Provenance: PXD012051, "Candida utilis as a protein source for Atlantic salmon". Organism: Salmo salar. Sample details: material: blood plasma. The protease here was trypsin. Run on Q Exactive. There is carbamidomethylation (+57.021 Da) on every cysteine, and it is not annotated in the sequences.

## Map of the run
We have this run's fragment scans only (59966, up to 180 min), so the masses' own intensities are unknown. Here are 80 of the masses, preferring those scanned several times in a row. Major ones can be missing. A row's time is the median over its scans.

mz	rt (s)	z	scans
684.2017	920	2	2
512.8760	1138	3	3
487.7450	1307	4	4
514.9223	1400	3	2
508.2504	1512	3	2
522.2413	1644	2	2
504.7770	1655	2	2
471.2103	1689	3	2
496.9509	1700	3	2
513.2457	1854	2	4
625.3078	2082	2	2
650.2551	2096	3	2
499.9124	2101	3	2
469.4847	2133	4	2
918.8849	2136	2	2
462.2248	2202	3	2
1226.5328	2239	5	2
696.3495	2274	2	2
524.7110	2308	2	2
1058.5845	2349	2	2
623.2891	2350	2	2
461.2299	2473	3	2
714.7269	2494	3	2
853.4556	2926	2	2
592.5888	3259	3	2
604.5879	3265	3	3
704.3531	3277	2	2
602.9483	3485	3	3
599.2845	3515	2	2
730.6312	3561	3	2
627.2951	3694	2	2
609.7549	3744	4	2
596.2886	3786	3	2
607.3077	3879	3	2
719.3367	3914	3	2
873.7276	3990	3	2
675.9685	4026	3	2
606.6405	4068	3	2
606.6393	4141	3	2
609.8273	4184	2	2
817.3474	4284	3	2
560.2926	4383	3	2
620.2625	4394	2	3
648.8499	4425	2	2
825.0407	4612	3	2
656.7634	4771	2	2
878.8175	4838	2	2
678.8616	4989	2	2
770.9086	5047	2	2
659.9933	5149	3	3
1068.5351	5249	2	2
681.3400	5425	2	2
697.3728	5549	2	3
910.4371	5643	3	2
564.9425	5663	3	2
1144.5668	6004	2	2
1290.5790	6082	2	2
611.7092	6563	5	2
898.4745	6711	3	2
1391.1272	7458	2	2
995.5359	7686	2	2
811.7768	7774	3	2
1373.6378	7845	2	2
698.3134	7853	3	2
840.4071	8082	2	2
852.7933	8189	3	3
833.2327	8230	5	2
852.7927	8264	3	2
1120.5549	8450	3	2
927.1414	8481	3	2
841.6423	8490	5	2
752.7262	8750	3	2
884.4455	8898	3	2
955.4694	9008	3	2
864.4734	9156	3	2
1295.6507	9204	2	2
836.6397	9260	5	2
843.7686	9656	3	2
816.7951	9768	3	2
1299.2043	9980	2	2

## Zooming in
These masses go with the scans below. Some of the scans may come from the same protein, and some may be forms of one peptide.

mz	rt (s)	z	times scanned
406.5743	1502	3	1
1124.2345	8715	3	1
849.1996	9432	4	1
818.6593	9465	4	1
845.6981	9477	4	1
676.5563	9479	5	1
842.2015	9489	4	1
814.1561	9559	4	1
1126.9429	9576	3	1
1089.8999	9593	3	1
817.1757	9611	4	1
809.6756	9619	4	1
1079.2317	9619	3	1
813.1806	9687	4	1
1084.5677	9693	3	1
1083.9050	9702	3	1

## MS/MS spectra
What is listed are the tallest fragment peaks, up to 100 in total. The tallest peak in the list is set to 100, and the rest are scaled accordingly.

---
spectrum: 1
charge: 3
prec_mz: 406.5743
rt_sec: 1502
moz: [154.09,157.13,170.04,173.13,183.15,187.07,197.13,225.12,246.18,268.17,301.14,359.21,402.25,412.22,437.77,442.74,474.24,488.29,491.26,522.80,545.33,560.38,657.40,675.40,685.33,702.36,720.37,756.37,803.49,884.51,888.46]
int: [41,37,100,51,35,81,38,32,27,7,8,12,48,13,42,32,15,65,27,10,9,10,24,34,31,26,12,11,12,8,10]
Ion assignments: {"246.18": "y2 +VK", "173.13": "y3^2 +V", "560.38": "y5 +KS", "675.40": "y6 +D", "402.25": "y7^2 +K", "437.77": "y8^2 +A", "488.29": "y9^2 +T", "657.40": "y6-H2O", "225.12": "b2-H2O"}
Call: [+42.0106]-SLTAKDKSVVK - 0.99

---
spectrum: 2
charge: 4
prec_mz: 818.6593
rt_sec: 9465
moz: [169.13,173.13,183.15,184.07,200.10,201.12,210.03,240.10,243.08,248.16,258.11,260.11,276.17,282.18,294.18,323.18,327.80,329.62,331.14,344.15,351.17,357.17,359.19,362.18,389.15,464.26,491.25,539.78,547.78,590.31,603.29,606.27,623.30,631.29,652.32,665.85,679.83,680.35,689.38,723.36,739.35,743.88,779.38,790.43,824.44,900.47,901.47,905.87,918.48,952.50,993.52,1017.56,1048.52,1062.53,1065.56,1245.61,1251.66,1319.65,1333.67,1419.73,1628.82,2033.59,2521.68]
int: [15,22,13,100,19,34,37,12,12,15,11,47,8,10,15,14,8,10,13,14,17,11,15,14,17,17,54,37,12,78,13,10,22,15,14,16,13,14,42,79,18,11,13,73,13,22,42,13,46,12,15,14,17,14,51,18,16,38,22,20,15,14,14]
Ion assignments: {"294.18": "y2 +FK", "1333.67": "y13", "351.17": "b4", "464.26": "b5 +I", "652.32": "b7 +MG", "723.36": "b8 +A", "362.18": "b8^2", "539.78": "b12^2", "276.17": "y2-H2O", "665.85": "b15-NH3^2", "323.18": "a4"}
Call: HGGVIMGAIGNAVGLM[+15.9949]DDLVGGMSALSDLHAFK as its M+2 isotope - 0.50; else HGGVIMGAIGNAVGLMDDLVGGM[+15.9949]SALSDLHAFK as its M+2 isotope - 0.05; else something unlisted - 0.45
Too few site-determining ions to place the modification firmly.

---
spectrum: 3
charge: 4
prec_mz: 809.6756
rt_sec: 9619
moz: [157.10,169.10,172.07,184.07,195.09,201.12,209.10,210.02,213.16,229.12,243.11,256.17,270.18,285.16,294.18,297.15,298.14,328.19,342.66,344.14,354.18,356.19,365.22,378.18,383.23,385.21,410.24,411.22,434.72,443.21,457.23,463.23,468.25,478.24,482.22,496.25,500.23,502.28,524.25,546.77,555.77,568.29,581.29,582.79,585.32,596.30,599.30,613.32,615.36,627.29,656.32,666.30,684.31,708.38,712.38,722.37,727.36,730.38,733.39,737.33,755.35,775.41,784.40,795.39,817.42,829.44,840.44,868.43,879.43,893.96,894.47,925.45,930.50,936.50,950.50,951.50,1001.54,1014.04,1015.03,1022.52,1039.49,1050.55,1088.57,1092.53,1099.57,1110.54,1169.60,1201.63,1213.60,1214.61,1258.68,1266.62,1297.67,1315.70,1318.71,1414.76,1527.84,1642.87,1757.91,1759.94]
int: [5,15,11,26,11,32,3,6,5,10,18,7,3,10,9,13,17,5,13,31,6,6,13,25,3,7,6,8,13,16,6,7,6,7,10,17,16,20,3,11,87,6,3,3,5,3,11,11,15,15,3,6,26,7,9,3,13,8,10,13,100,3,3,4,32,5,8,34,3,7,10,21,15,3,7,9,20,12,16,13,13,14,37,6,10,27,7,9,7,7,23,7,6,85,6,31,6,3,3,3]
Ion assignments: {"294.18": "y2 +FK", "365.22": "y3 +A", "502.28": "y4 +H", "615.36": "y5 +L", "730.38": "y6 +D", "817.42": "y7 +S", "930.50": "y8 +L", "1001.54": "y9 +A", "1088.57": "y10 +S", "1258.68": "y12 +GL", "1315.70": "y13 +G", "1414.76": "y14 +V", "1527.84": "y15 +L", "1642.87": "y16 +D", "1757.91": "y17 +D", "1014.04": "y20^2 +GVI", "195.09": "b2 +HG", "496.25": "b5 +STI", "627.29": "b6 +M", "684.31": "b7 +G", "342.66": "b7^2", "755.35": "b8 +A", "378.18": "b8^2", "868.43": "b9 +I", "434.72": "b9^2", "925.45": "b10 +G", "463.23": "b10^2", "1039.49": "b11 +N", "1110.54": "b12 +A", "555.77": "b12^2", "1266.62": "b14 +VG", "712.38": "y6-H2O", "1297.67": "y13-H2O", "478.24": "b5-H2O", "666.30": "b7-H2O", "737.33": "b8-H2O", "1092.53": "b12-H2O", "546.77": "b12-H2O^2", "596.30": "b13-H2O^2", "1201.63": "b26-NH3^2", "468.25": "a5", "840.44": "a9", "157.10": "VG internal", "172.07": "GN internal", "201.12": "LS internal", "209.10": "HA internal", "213.16": "VI internal", "229.12": "ID internal", "243.11": "GNA internal", "256.17": "VGV internal", "270.18": "GVI internal", "285.16": "IGN internal", "328.19": "VID internal", "344.14": "IDD internal", "356.19": "AIGN internal", "385.21": "GVID internal", "443.21": "VIDD internal", "457.23": "IDDL internal"}
Call: HGSTIMGAIGNAVGVIDDLVGGLSALSDLHAFK - 0.99

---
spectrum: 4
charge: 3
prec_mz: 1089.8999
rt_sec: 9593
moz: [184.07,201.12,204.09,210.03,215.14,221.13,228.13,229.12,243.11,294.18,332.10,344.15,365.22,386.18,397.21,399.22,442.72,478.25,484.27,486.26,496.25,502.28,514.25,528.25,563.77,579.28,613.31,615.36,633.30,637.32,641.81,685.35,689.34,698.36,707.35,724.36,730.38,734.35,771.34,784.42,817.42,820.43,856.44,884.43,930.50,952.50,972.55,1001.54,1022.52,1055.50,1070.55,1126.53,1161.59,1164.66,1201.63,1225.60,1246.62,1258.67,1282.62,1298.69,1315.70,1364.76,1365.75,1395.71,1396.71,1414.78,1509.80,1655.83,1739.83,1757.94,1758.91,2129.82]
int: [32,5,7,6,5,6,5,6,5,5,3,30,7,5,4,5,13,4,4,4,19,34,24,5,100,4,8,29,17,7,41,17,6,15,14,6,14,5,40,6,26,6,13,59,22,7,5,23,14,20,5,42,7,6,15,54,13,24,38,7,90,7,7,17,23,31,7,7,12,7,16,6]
Ion assignments: {"294.18": "y2 +FK", "365.22": "y3 +A", "502.28": "y4 +H", "615.36": "y5 +L", "730.38": "y6 +D", "817.42": "y7 +S", "930.50": "y8 +L", "1001.54": "y9 +A", "1201.63": "y11 +LS", "1258.67": "y12 +G", "1315.70": "y13 +G", "1414.78": "y14 +V", "1757.94": "y17 +DDL", "496.25": "b5", "771.34": "b8 +M[+15.9949]GA", "386.18": "b8^2", "884.43": "b9 +I", "442.72": "b9^2", "1055.50": "b11 +GN", "528.25": "b11^2", "1126.53": "b12 +A", "563.77": "b12^2", "1225.60": "b13 +V", "613.31": "b13^2", "1282.62": "b14 +G", "641.81": "b14^2", "1395.71": "b15 +L", "698.36": "b15^2", "1070.55": "y10-H2O", "1298.69": "y13-NH3", "478.25": "b5-H2O", "820.43": "b9-CH4SO", "1161.59": "b13-CH4SO", "633.30": "b14-NH3^2", "689.34": "b15-H2O^2", "856.44": "a9", "201.12": "LS internal", "215.14": "TI internal", "228.13": "AVG internal", "229.12": "ID internal", "243.11": "GNA internal", "344.15": "IDD internal", "399.22": "GLID internal", "1396.71": "b15 M+1"}
Call: HGSTIM[+15.9949]GAIGNAVGLIDDLVGGLSALSDLHAFK as its M+2 isotope - 0.99

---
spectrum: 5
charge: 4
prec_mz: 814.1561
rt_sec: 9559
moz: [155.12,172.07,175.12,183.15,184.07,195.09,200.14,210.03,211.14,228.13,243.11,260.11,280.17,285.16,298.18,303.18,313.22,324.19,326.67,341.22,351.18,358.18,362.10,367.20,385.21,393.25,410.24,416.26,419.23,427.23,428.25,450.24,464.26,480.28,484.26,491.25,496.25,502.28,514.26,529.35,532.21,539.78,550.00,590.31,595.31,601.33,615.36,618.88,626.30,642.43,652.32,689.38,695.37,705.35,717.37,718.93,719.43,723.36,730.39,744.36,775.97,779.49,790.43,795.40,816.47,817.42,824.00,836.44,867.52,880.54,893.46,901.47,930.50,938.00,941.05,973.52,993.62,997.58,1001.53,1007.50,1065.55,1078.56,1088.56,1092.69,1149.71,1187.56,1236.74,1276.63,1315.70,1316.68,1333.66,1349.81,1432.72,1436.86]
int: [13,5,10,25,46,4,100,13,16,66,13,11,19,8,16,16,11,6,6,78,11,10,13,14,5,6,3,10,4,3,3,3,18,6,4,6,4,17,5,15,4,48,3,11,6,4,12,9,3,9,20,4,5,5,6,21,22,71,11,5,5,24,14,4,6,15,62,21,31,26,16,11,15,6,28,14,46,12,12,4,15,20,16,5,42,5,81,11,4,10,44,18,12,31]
Ion assignments: {"502.28": "y4", "615.36": "y5 +L", "730.39": "y6 +D", "817.42": "y7 +S", "930.50": "y8 +L", "1001.53": "y9 +A", "1276.63": "y12 +GMS", "1333.66": "y13 +G", "1432.72": "y14 +V", "195.09": "b2 +HG", "351.18": "b4 +GV", "464.26": "b5 +I", "595.31": "b6 +M", "652.32": "b7 +G", "326.67": "b7^2", "723.36": "b8 +A", "836.44": "b9 +I", "893.46": "b10 +G", "1007.50": "b11 +N", "1078.56": "b12 +A", "539.78": "b12^2", "705.35": "b8-H2O", "695.37": "a8", "228.13": "AVG internal", "243.11": "GNA internal", "260.11": "MGA internal", "341.22": "AVGL internal", "362.10": "MDD internal", "385.21": "DLVG internal"}
Call: HGGVIMGAIGNAVGLMDDLVGGMSALSDLHAFK - 0.99

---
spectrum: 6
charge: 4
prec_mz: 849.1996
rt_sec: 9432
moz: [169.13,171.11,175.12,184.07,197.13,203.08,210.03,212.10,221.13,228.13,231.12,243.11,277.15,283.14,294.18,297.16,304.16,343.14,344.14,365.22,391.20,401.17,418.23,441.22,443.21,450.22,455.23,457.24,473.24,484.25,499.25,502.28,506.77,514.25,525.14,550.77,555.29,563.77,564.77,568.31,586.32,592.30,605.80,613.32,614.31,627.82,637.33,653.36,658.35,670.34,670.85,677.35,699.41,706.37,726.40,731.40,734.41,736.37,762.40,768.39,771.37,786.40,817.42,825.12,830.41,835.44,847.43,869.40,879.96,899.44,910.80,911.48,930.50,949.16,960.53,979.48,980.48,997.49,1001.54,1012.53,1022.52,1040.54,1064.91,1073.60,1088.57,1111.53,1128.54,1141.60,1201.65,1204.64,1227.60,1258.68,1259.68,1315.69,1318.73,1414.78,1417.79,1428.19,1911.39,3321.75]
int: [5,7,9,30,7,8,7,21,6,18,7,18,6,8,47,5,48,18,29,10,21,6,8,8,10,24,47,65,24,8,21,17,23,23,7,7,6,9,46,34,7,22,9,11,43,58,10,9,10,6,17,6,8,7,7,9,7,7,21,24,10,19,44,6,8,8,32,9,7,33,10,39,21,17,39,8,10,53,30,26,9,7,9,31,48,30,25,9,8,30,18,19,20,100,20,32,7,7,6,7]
Ion assignments: {"294.18": "y2 +FK", "365.22": "y3 +A", "502.28": "y4 +H", "817.42": "y7 +SDL", "930.50": "y8 +L", "1001.54": "y9 +A", "1088.57": "y10 +S", "1201.65": "y11 +L", "1258.68": "y12 +G", "1315.69": "y13 +G", "658.35": "y13^2", "1414.78": "y14 +V", "899.44": "b9", "450.22": "b9^2", "1012.53": "b10 +I", "506.77": "b10^2", "592.30": "b12^2 +GN", "627.82": "b13^2 +A", "677.35": "b14^2 +V", "762.40": "b16^2 +GL", "277.15": "y2-NH3", "457.24": "y8-NH3^2", "304.16": "b6-NH3^2", "835.44": "b9-CH4SO", "441.22": "b9-H2O^2", "228.13": "AVG internal", "243.11": "GNA internal", "344.14": "IDD internal", "443.21": "DDLV internal", "1259.68": "y12 M+1"}
Call: KHGSTIM[+15.9949]GAIGNAVGLIDDLVGGLSALSDLHAFK - 0.99

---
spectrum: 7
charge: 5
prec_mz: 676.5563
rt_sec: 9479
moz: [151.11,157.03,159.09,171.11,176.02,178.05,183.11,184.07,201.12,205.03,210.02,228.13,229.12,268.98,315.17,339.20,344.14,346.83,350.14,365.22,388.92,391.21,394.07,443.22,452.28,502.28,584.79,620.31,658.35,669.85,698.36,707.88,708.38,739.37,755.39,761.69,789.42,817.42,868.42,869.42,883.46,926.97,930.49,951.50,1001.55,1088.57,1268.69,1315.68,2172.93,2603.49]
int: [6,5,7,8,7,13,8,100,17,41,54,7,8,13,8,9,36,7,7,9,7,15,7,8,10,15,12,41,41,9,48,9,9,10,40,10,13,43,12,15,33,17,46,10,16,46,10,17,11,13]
Against scan 6, the neutral mass is about 15.02 Da lighter. The peaks in common include that scan's y3, y4, y7, y8, y9, y10, y13 and y13^2. Shifted by that mass, divided by the ion's charge: that scan's b12^2 to 584.79, b13^2 to 620.31, b14^2 to 669.85.
Ion assignments: {"365.22": "y3 +AFK", "183.11": "y3^2", "502.28": "y4 +H", "817.42": "y7 +SDL", "930.49": "y8 +L", "1001.55": "y9 +A", "1088.57": "y10 +S", "1315.68": "y13 +GGL", "658.35": "y13^2", "707.88": "y14^2 +V", "755.39": "b7", "883.46": "b9 +GA", "584.79": "b12^2 +IGN[+0.9840]", "620.31": "b13^2 +A", "669.85": "b14^2 +V", "698.36": "b15^2 +G", "171.11": "IG internal", "201.12": "LS internal", "228.13": "AVG internal", "229.12": "ID internal", "315.17": "GGLS internal", "344.14": "IDD internal", "443.22": "DDLV internal", "708.38": "y14^2 M+1"}
Call: KHGSTIMGAIGN[+0.9840]AVGLIDDLVGGLSALSDLHAFK - 0.85; else something unlisted - 0.15

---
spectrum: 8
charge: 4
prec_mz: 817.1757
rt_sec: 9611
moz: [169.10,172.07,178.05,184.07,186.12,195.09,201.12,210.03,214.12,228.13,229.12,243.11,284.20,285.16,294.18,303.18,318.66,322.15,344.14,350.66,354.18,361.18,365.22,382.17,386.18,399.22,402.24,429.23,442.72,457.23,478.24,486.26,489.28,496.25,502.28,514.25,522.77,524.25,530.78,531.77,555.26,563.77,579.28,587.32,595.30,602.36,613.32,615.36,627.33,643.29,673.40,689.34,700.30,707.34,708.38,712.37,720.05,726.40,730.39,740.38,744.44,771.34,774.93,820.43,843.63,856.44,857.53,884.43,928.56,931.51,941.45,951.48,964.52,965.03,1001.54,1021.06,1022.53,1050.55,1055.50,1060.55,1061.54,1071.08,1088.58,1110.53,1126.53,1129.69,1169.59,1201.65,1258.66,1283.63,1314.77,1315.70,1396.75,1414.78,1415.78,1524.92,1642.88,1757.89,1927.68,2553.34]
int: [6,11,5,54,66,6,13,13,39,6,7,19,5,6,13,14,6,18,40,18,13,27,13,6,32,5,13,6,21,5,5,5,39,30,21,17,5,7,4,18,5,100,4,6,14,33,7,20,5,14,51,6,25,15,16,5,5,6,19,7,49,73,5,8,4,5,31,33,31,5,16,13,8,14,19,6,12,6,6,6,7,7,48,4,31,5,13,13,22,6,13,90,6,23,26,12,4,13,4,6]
Against scan 6, this peptide measures about 128.10 Da lighter. Shared peaks include scan 6's y3, y4, y9, y10, y11, y12, y13 and y14. Moved by the same mass, divided by the ion's charge: scan 6's b9 to 771.34 (b8 here), b9^2 to 386.18 (b8^2 here), b10 to 884.43 (b9 here), b10^2 to 442.72 (b9^2 here), b13^2 to 563.77 (b12^2 here).
Ion assignments: {"294.18": "y2 +FK", "365.22": "y3 +A", "502.28": "y4 +H", "615.36": "y5 +L", "730.39": "y6 +D", "1001.54": "y9 +ALS", "1088.58": "y10 +S", "1201.65": "y11 +L", "1258.66": "y12 +G", "1315.70": "y13 +G", "1414.78": "y14 +V", "1642.88": "y16 +DL", "1757.89": "y17 +D", "1021.06": "y20^2 +GLI", "195.09": "b2 +HG", "496.25": "b5 +STI", "643.29": "b6 +M[+15.9949]", "322.15": "b6^2", "700.30": "b7 +G", "350.66": "b7^2", "771.34": "b8 +A", "386.18": "b8^2", "884.43": "b9 +I", "442.72": "b9^2", "941.45": "b10 +G", "1055.50": "b11 +N", "1126.53": "b12 +A", "563.77": "b12^2", "712.37": "y6-H2O", "1396.75": "y14-H2O", "478.24": "b5-H2O", "579.28": "b6-CH4SO", "707.34": "b8-CH4SO", "820.43": "b9-CH4SO", "555.26": "b12-NH3^2", "172.07": "GN internal", "201.12": "LS internal", "214.12": "VGG internal", "228.13": "AVG internal", "229.12": "ID internal", "243.11": "GNA internal", "284.20": "GLI internal", "285.16": "IGN internal", "344.14": "IDD internal", "399.22": "GLID internal", "429.23": "LSDL internal", "457.23": "LIDD internal", "1415.78": "y14 M+1"}
Call: HGSTIM[+15.9949]GAIGNAVGLIDDLVGGLSALSDLHAFK - 0.99

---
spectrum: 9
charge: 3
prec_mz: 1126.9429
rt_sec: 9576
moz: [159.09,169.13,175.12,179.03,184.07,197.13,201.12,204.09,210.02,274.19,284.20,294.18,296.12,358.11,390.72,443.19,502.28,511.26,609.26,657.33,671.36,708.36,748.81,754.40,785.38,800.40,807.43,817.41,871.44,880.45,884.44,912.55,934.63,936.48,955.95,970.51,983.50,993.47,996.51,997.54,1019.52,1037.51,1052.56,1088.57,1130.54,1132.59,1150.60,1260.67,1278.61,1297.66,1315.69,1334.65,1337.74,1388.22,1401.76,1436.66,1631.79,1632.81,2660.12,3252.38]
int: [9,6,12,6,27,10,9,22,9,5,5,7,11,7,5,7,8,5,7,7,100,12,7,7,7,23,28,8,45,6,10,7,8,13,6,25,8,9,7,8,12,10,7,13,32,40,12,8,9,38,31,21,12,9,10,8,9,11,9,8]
Ion assignments: {"294.18": "y2 +FK", "502.28": "y4 +HA", "817.41": "y7 +SDL", "1088.57": "y10 +SAL", "1315.69": "y13 +GGL", "511.26": "b5", "996.51": "b10", "754.40": "b16^2", "800.40": "y7-NH3"}
Call: KHGSTIMGAIGNAVGLIDDLVGGLSALSDLHAFK as its M+1 isotope - 0.60; else something unlisted - 0.40

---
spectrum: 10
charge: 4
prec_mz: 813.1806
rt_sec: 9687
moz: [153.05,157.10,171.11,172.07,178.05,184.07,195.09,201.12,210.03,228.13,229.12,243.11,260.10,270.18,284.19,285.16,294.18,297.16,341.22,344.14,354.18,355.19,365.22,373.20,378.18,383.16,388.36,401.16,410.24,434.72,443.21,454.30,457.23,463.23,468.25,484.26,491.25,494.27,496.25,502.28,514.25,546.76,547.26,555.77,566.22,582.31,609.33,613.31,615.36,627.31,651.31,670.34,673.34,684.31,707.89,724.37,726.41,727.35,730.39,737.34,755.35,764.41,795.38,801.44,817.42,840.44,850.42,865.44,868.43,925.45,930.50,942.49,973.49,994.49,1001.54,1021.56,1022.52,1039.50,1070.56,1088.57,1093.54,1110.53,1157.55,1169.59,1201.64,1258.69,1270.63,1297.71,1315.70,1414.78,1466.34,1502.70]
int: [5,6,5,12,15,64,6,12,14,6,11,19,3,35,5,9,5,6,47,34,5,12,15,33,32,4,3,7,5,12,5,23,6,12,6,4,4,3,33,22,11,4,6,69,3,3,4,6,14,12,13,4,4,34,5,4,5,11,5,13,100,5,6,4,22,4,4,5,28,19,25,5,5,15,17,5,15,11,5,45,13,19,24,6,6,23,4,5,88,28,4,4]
Relative to scan 8, the neutral mass is about 15.98 Da lighter. Recurring here: that scan's y5, y6, y9, y10, y11, y12, y13 and y14. Shifted by that mass, divided by the ion's charge: that scan's b7 to 684.31, b8 to 755.35, b8^2 to 378.18, b9 to 868.43, b9^2 to 434.72.
Ion assignments: {"294.18": "y2 +FK", "365.22": "y3 +A", "502.28": "y4 +H", "615.36": "y5 +L", "730.39": "y6 +D", "817.42": "y7 +S", "930.50": "y8 +L", "1001.54": "y9 +A", "1088.57": "y10 +S", "1201.64": "y11 +L", "1258.69": "y12 +G", "1315.70": "y13 +G", "1414.78": "y14 +V", "707.89": "y14^2", "195.09": "b2 +HG", "383.16": "b4 +ST", "496.25": "b5 +I", "684.31": "b7 +MG", "755.35": "b8 +A", "378.18": "b8^2", "868.43": "b9 +I", "434.72": "b9^2", "925.45": "b10 +G", "463.23": "b10^2", "1039.50": "b11 +N", "1110.53": "b12 +A", "555.77": "b12^2", "1070.56": "y10-H2O", "1297.71": "y13-H2O", "737.34": "b8-H2O", "850.42": "b9-H2O", "546.76": "b12-H2O^2", "547.26": "b12-NH3^2", "727.35": "a8", "840.44": "a9", "157.10": "VG internal", "171.11": "IG internal", "172.07": "GN internal", "201.12": "LS internal", "228.13": "AVG internal", "229.12": "ID internal", "243.11": "GNA internal", "260.10": "MGA internal", "270.18": "VGL internal", "284.19": "GLI internal", "341.22": "AVGL internal", "344.14": "IDD internal", "443.21": "DDLV internal", "457.23": "LIDD internal"}
Call: HGSTIMGAIGNAVGLIDDLVGGLSALSDLHAFK - 0.99

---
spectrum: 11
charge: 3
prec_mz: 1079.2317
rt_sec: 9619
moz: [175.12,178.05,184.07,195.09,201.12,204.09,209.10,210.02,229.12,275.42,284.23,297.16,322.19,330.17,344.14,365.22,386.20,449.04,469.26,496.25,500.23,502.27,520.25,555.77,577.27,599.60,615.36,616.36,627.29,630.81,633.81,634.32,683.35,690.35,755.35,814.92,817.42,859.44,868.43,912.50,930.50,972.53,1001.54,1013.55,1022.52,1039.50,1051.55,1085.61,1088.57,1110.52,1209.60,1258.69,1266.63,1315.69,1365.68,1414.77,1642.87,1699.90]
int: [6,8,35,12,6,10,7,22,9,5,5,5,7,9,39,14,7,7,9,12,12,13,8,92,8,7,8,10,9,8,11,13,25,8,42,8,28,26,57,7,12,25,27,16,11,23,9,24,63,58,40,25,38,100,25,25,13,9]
The same neutral mass as scan 3, in a different charge state and at about the same time. Recurring here: scan 3's y7, y8, y9, y10, y12, y13, y14 and y16.
Ion assignments: {"365.22": "y3 +AFK", "502.27": "y4 +H", "615.36": "y5 +L", "817.42": "y7 +SD", "930.50": "y8 +L", "1001.54": "y9 +A", "1088.57": "y10 +S", "1258.69": "y12 +GL", "1315.69": "y13 +G", "1414.77": "y14 +V", "1642.87": "y16 +DL", "195.09": "b2 +HG", "496.25": "b5 +STI", "627.29": "b6 +M", "755.35": "b8 +GA", "868.43": "b9 +I", "1039.50": "b11 +GN", "520.25": "b11^2", "1110.52": "b12 +A", "555.77": "b12^2", "1209.60": "b13 +V", "1266.63": "b14 +G", "633.81": "b14^2", "1365.68": "b15 +V", "683.35": "b15^2", "912.50": "y8-H2O", "201.12": "LS internal", "209.10": "HA internal", "229.12": "ID internal", "322.19": "LHA internal", "344.14": "IDD internal", "634.32": "b14^2 M+1"}
Call: HGSTIMGAIGNAVGVIDDLVGGLSALSDLHAFK - 0.99

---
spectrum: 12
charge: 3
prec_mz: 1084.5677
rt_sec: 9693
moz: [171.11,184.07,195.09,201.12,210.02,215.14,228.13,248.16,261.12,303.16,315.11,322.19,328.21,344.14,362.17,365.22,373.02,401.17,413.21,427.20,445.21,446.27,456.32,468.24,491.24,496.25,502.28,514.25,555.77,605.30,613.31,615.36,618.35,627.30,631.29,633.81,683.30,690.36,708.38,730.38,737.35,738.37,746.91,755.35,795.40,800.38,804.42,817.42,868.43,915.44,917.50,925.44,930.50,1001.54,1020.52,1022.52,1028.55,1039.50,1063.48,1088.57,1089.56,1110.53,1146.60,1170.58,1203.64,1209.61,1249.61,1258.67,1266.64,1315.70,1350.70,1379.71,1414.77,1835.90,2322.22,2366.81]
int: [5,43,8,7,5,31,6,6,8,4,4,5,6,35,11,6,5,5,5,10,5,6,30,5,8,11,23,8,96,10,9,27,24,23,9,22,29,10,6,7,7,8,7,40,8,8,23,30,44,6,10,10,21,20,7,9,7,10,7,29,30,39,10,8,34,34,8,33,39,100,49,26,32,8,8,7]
Relative to scan 3, this peptide measures about 16.01 Da heavier. The peaks in common include scan 3's y6, y7, y8, y9, y10, y12, y13 and y14.
Ion assignments: {"365.22": "y3 +AFK", "502.28": "y4 +H", "615.36": "y5 +L", "730.38": "y6 +D", "817.42": "y7 +S", "930.50": "y8 +L", "1001.54": "y9 +A", "1088.57": "y10 +S", "1258.67": "y12 +GL", "1315.70": "y13 +G", "1414.77": "y14 +V", "195.09": "b2 +HG", "496.25": "b5 +STI", "800.38": "y7-NH3", "1209.61": "b26-NH3^2", "228.13": "AVG internal", "322.19": "LHA internal", "344.14": "IDD internal", "362.17": "TIM[+15.9949] internal"}
Call: HGSTIM[+15.9949]GAIGNAVGVIDDLVGGLSALSDLHAFK - 0.90

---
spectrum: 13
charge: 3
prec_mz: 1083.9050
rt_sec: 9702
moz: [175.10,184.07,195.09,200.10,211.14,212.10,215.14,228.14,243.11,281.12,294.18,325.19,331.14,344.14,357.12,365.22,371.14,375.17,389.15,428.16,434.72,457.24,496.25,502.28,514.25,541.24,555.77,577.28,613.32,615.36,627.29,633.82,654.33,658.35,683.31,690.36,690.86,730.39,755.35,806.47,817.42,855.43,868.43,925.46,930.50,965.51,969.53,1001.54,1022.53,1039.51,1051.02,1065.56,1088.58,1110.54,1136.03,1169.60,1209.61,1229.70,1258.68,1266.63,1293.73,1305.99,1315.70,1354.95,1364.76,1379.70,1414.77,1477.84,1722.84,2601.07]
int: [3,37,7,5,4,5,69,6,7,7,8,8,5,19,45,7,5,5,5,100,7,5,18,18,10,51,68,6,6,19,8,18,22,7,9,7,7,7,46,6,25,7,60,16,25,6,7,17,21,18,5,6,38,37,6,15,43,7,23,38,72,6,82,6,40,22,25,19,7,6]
The same neutral mass as scan 10, at another charge and at about the same time. Recurring here: scan 10's y6, y7, y8, y9, y10, y12, y13 and y14.
Ion assignments: {"294.18": "y2 +FK", "365.22": "y3 +A", "502.28": "y4 +H", "615.36": "y5 +L", "730.39": "y6 +D", "817.42": "y7 +S", "930.50": "y8 +L", "1001.54": "y9 +A", "1088.58": "y10 +S", "1258.68": "y12 +GL", "1315.70": "y13 +G", "658.35": "y13^2", "1414.77": "y14 +V", "195.09": "b2 +HG", "496.25": "b5 +STI", "627.29": "b6 +M", "755.35": "b8 +GA", "868.43": "b9 +I", "434.72": "b9^2", "925.46": "b10 +G", "1039.51": "b11 +N", "1110.54": "b12 +A", "555.77": "b12^2", "1209.61": "b13 +V", "1266.63": "b14 +G", "633.82": "b14^2", "1379.70": "b15 +L", "690.36": "b15^2", "1722.84": "b18 +IDD", "457.24": "y8-NH3^2", "215.14": "TI internal", "228.14": "AVG internal", "243.11": "GNA internal", "344.14": "IDD internal", "690.86": "b15^2 M+1"}
Call: HGSTIMGAIGNAVGLIDDLVGGLSALSDLHAFK - 0.99

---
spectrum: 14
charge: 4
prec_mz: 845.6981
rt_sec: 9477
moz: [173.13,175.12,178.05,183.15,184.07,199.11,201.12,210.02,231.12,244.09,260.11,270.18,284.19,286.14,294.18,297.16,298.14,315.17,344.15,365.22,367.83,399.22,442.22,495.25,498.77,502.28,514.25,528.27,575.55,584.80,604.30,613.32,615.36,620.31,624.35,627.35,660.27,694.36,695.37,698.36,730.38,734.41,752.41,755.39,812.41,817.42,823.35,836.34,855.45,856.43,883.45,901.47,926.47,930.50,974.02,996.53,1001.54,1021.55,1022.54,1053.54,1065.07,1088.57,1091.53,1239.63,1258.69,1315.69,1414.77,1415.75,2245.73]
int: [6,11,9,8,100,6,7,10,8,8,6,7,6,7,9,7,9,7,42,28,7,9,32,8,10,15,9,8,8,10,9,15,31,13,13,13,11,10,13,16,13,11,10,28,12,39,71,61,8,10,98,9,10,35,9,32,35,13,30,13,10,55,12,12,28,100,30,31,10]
Relative to scan 12, this peptide measures about 128.08 Da heavier. The peaks in common include scan 12's y6, y7, y8, y9, y10, y12, y13 and y14.
Ion assignments: {"294.18": "y2 +FK", "365.22": "y3 +A", "502.28": "y4 +H", "615.36": "y5 +L", "730.38": "y6 +D", "817.42": "y7 +S", "930.50": "y8 +L", "1001.54": "y9 +A", "1088.57": "y10 +S", "1258.69": "y12 +GL", "1315.69": "y13 +G", "1414.77": "y14 +V", "624.35": "b6", "755.39": "b16^2", "270.18": "GVI internal", "315.17": "GGLS internal", "344.15": "IDD internal"}
Call: KHGSTIM[+15.9949]GAIGNAVGVIDDLVGGLSALSDLHAFK - 0.90

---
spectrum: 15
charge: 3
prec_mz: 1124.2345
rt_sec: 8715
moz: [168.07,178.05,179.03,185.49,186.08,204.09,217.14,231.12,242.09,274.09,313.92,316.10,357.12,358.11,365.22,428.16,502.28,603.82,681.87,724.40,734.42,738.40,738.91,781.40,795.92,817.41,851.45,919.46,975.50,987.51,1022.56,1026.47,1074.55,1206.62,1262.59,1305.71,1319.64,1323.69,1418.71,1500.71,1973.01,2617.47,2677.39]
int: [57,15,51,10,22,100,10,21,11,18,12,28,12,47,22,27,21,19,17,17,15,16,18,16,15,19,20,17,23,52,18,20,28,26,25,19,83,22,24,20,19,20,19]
Ion assignments: {"365.22": "y3 +AFK", "502.28": "y4 +H", "817.41": "y7 +SDL", "987.51": "y9 +GL", "1074.55": "y10 +S", "1319.64": "y13 +GGM", "1418.71": "y14 +V", "851.45": "b9", "1206.62": "b13", "603.82": "b13^2", "1305.71": "b14 +V", "681.87": "b15^2 +G", "738.40": "b16^2 +L", "975.50": "b20^2", "738.91": "b16^2 M+1"}
Call: KHGGVIMGAIGNAVGLMDDLVGGMSGLSDLHAFK as its M+3 isotope - 0.90

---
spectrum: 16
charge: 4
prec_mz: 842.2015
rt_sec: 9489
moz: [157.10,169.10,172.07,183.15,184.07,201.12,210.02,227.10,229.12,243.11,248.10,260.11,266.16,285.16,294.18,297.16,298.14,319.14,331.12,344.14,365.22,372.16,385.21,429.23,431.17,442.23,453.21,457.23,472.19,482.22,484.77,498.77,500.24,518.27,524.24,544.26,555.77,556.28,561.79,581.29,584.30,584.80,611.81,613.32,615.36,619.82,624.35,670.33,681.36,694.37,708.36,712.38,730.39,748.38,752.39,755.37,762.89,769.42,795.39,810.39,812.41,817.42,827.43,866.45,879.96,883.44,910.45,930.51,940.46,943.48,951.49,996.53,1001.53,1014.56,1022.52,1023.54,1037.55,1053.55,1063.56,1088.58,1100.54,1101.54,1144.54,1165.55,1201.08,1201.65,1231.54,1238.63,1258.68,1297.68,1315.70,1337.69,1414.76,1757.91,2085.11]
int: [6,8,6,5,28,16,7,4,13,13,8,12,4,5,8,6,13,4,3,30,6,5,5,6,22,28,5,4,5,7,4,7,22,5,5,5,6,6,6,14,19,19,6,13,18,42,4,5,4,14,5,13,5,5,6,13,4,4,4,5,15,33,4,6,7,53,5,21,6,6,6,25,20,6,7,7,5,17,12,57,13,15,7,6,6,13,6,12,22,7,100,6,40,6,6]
Ion assignments: {"294.18": "y2 +FK", "365.22": "y3 +A", "615.36": "y5 +LH", "730.39": "y6 +D", "817.42": "y7 +S", "930.51": "y8 +L", "1001.53": "y9 +A", "1088.58": "y10 +S", "1201.65": "y11 +L", "1258.68": "y12 +G", "1315.70": "y13 +G", "1414.76": "y14 +V", "1757.91": "y17 +DDL", "1063.56": "y21^2", "1014.56": "y31^3", "266.16": "b2 +KH", "624.35": "b6", "812.41": "b8 +MG", "883.44": "b9 +A", "442.23": "b9^2", "996.53": "b10 +I", "498.77": "b10^2", "1053.55": "b11 +G", "584.30": "b12^2 +N", "1238.63": "b13 +A", "619.82": "b13^2", "1337.69": "b14 +V", "712.38": "y6-H2O", "1297.68": "y13-H2O", "795.39": "b8-NH3", "518.27": "b11-H2O^2", "910.45": "b19-NH3^2", "157.10": "VG internal", "172.07": "GN internal", "201.12": "LS internal", "229.12": "ID internal", "243.11": "GNA internal", "260.11": "MGA internal", "285.16": "IGN internal", "344.14": "IDD internal", "385.21": "GVID internal", "429.23": "LSDL internal", "457.23": "IDDL internal", "584.80": "b12^2 M+1"}
Call: KHGSTIMGAIGNAVGVIDDLVGGLSALSDLHAFK as its M+2 isotope - 0.99

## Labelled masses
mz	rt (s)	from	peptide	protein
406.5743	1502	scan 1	[+42.0106]-SLTAKDKSVVK	a variant or close relative of hba
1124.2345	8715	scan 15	KHGGVIMGAIGNAVGLMDDLVGGMSGLSDLHAFK as its M+3 isotope	hba (or a close relative)
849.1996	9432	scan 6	KHGSTIM[+15.9949]GAIGNAVGLIDDLVGGLSALSDLHAFK	a variant or close relative of hba
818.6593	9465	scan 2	HGGVIMGAIGNAVGLM[+15.9949]DDLVGGMSALSDLHAFK as its M+2 isotope (uncertain)	a variant or close relative of hba, if the peptide is right
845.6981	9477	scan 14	KHGSTIM[+15.9949]GAIGNAVGVIDDLVGGLSALSDLHAFK	a variant or close relative of hba
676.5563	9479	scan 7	KHGSTIMGAIGN[+0.9840]AVGLIDDLVGGLSALSDLHAFK	a variant or close relative of hba
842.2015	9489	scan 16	KHGSTIMGAIGNAVGVIDDLVGGLSALSDLHAFK as its M+2 isotope	a variant or close relative of hba
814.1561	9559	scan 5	HGGVIMGAIGNAVGLMDDLVGGMSALSDLHAFK	a variant or close relative of hba
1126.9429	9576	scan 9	KHGSTIMGAIGNAVGLIDDLVGGLSALSDLHAFK as its M+1 isotope (uncertain)	a variant or close relative of hba, if the peptide is right
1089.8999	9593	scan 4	HGSTIM[+15.9949]GAIGNAVGLIDDLVGGLSALSDLHAFK as its M+2 isotope	a variant or close relative of hba
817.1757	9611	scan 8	HGSTIM[+15.9949]GAIGNAVGLIDDLVGGLSALSDLHAFK	a variant or close relative of hba
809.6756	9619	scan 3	HGSTIMGAIGNAVGVIDDLVGGLSALSDLHAFK	a variant or close relative of hba
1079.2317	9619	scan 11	HGSTIMGAIGNAVGVIDDLVGGLSALSDLHAFK	a variant or close relative of hba
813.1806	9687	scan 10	HGSTIMGAIGNAVGLIDDLVGGLSALSDLHAFK	a variant or close relative of hba
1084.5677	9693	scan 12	HGSTIM[+15.9949]GAIGNAVGVIDDLVGGLSALSDLHAFK	a variant or close relative of hba
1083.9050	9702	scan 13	HGSTIMGAIGNAVGLIDDLVGGLSALSDLHAFK	a variant or close relative of hba

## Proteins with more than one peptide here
- Scans 1, 3, 4, 5, 6, 7, 8, 10, 11, 12, 13, 14, 15 and 16: 7 peptides of Hemoglobin subunit alpha (hba, P11251) or of its close relatives. Scans 2 and 9 may belong here too.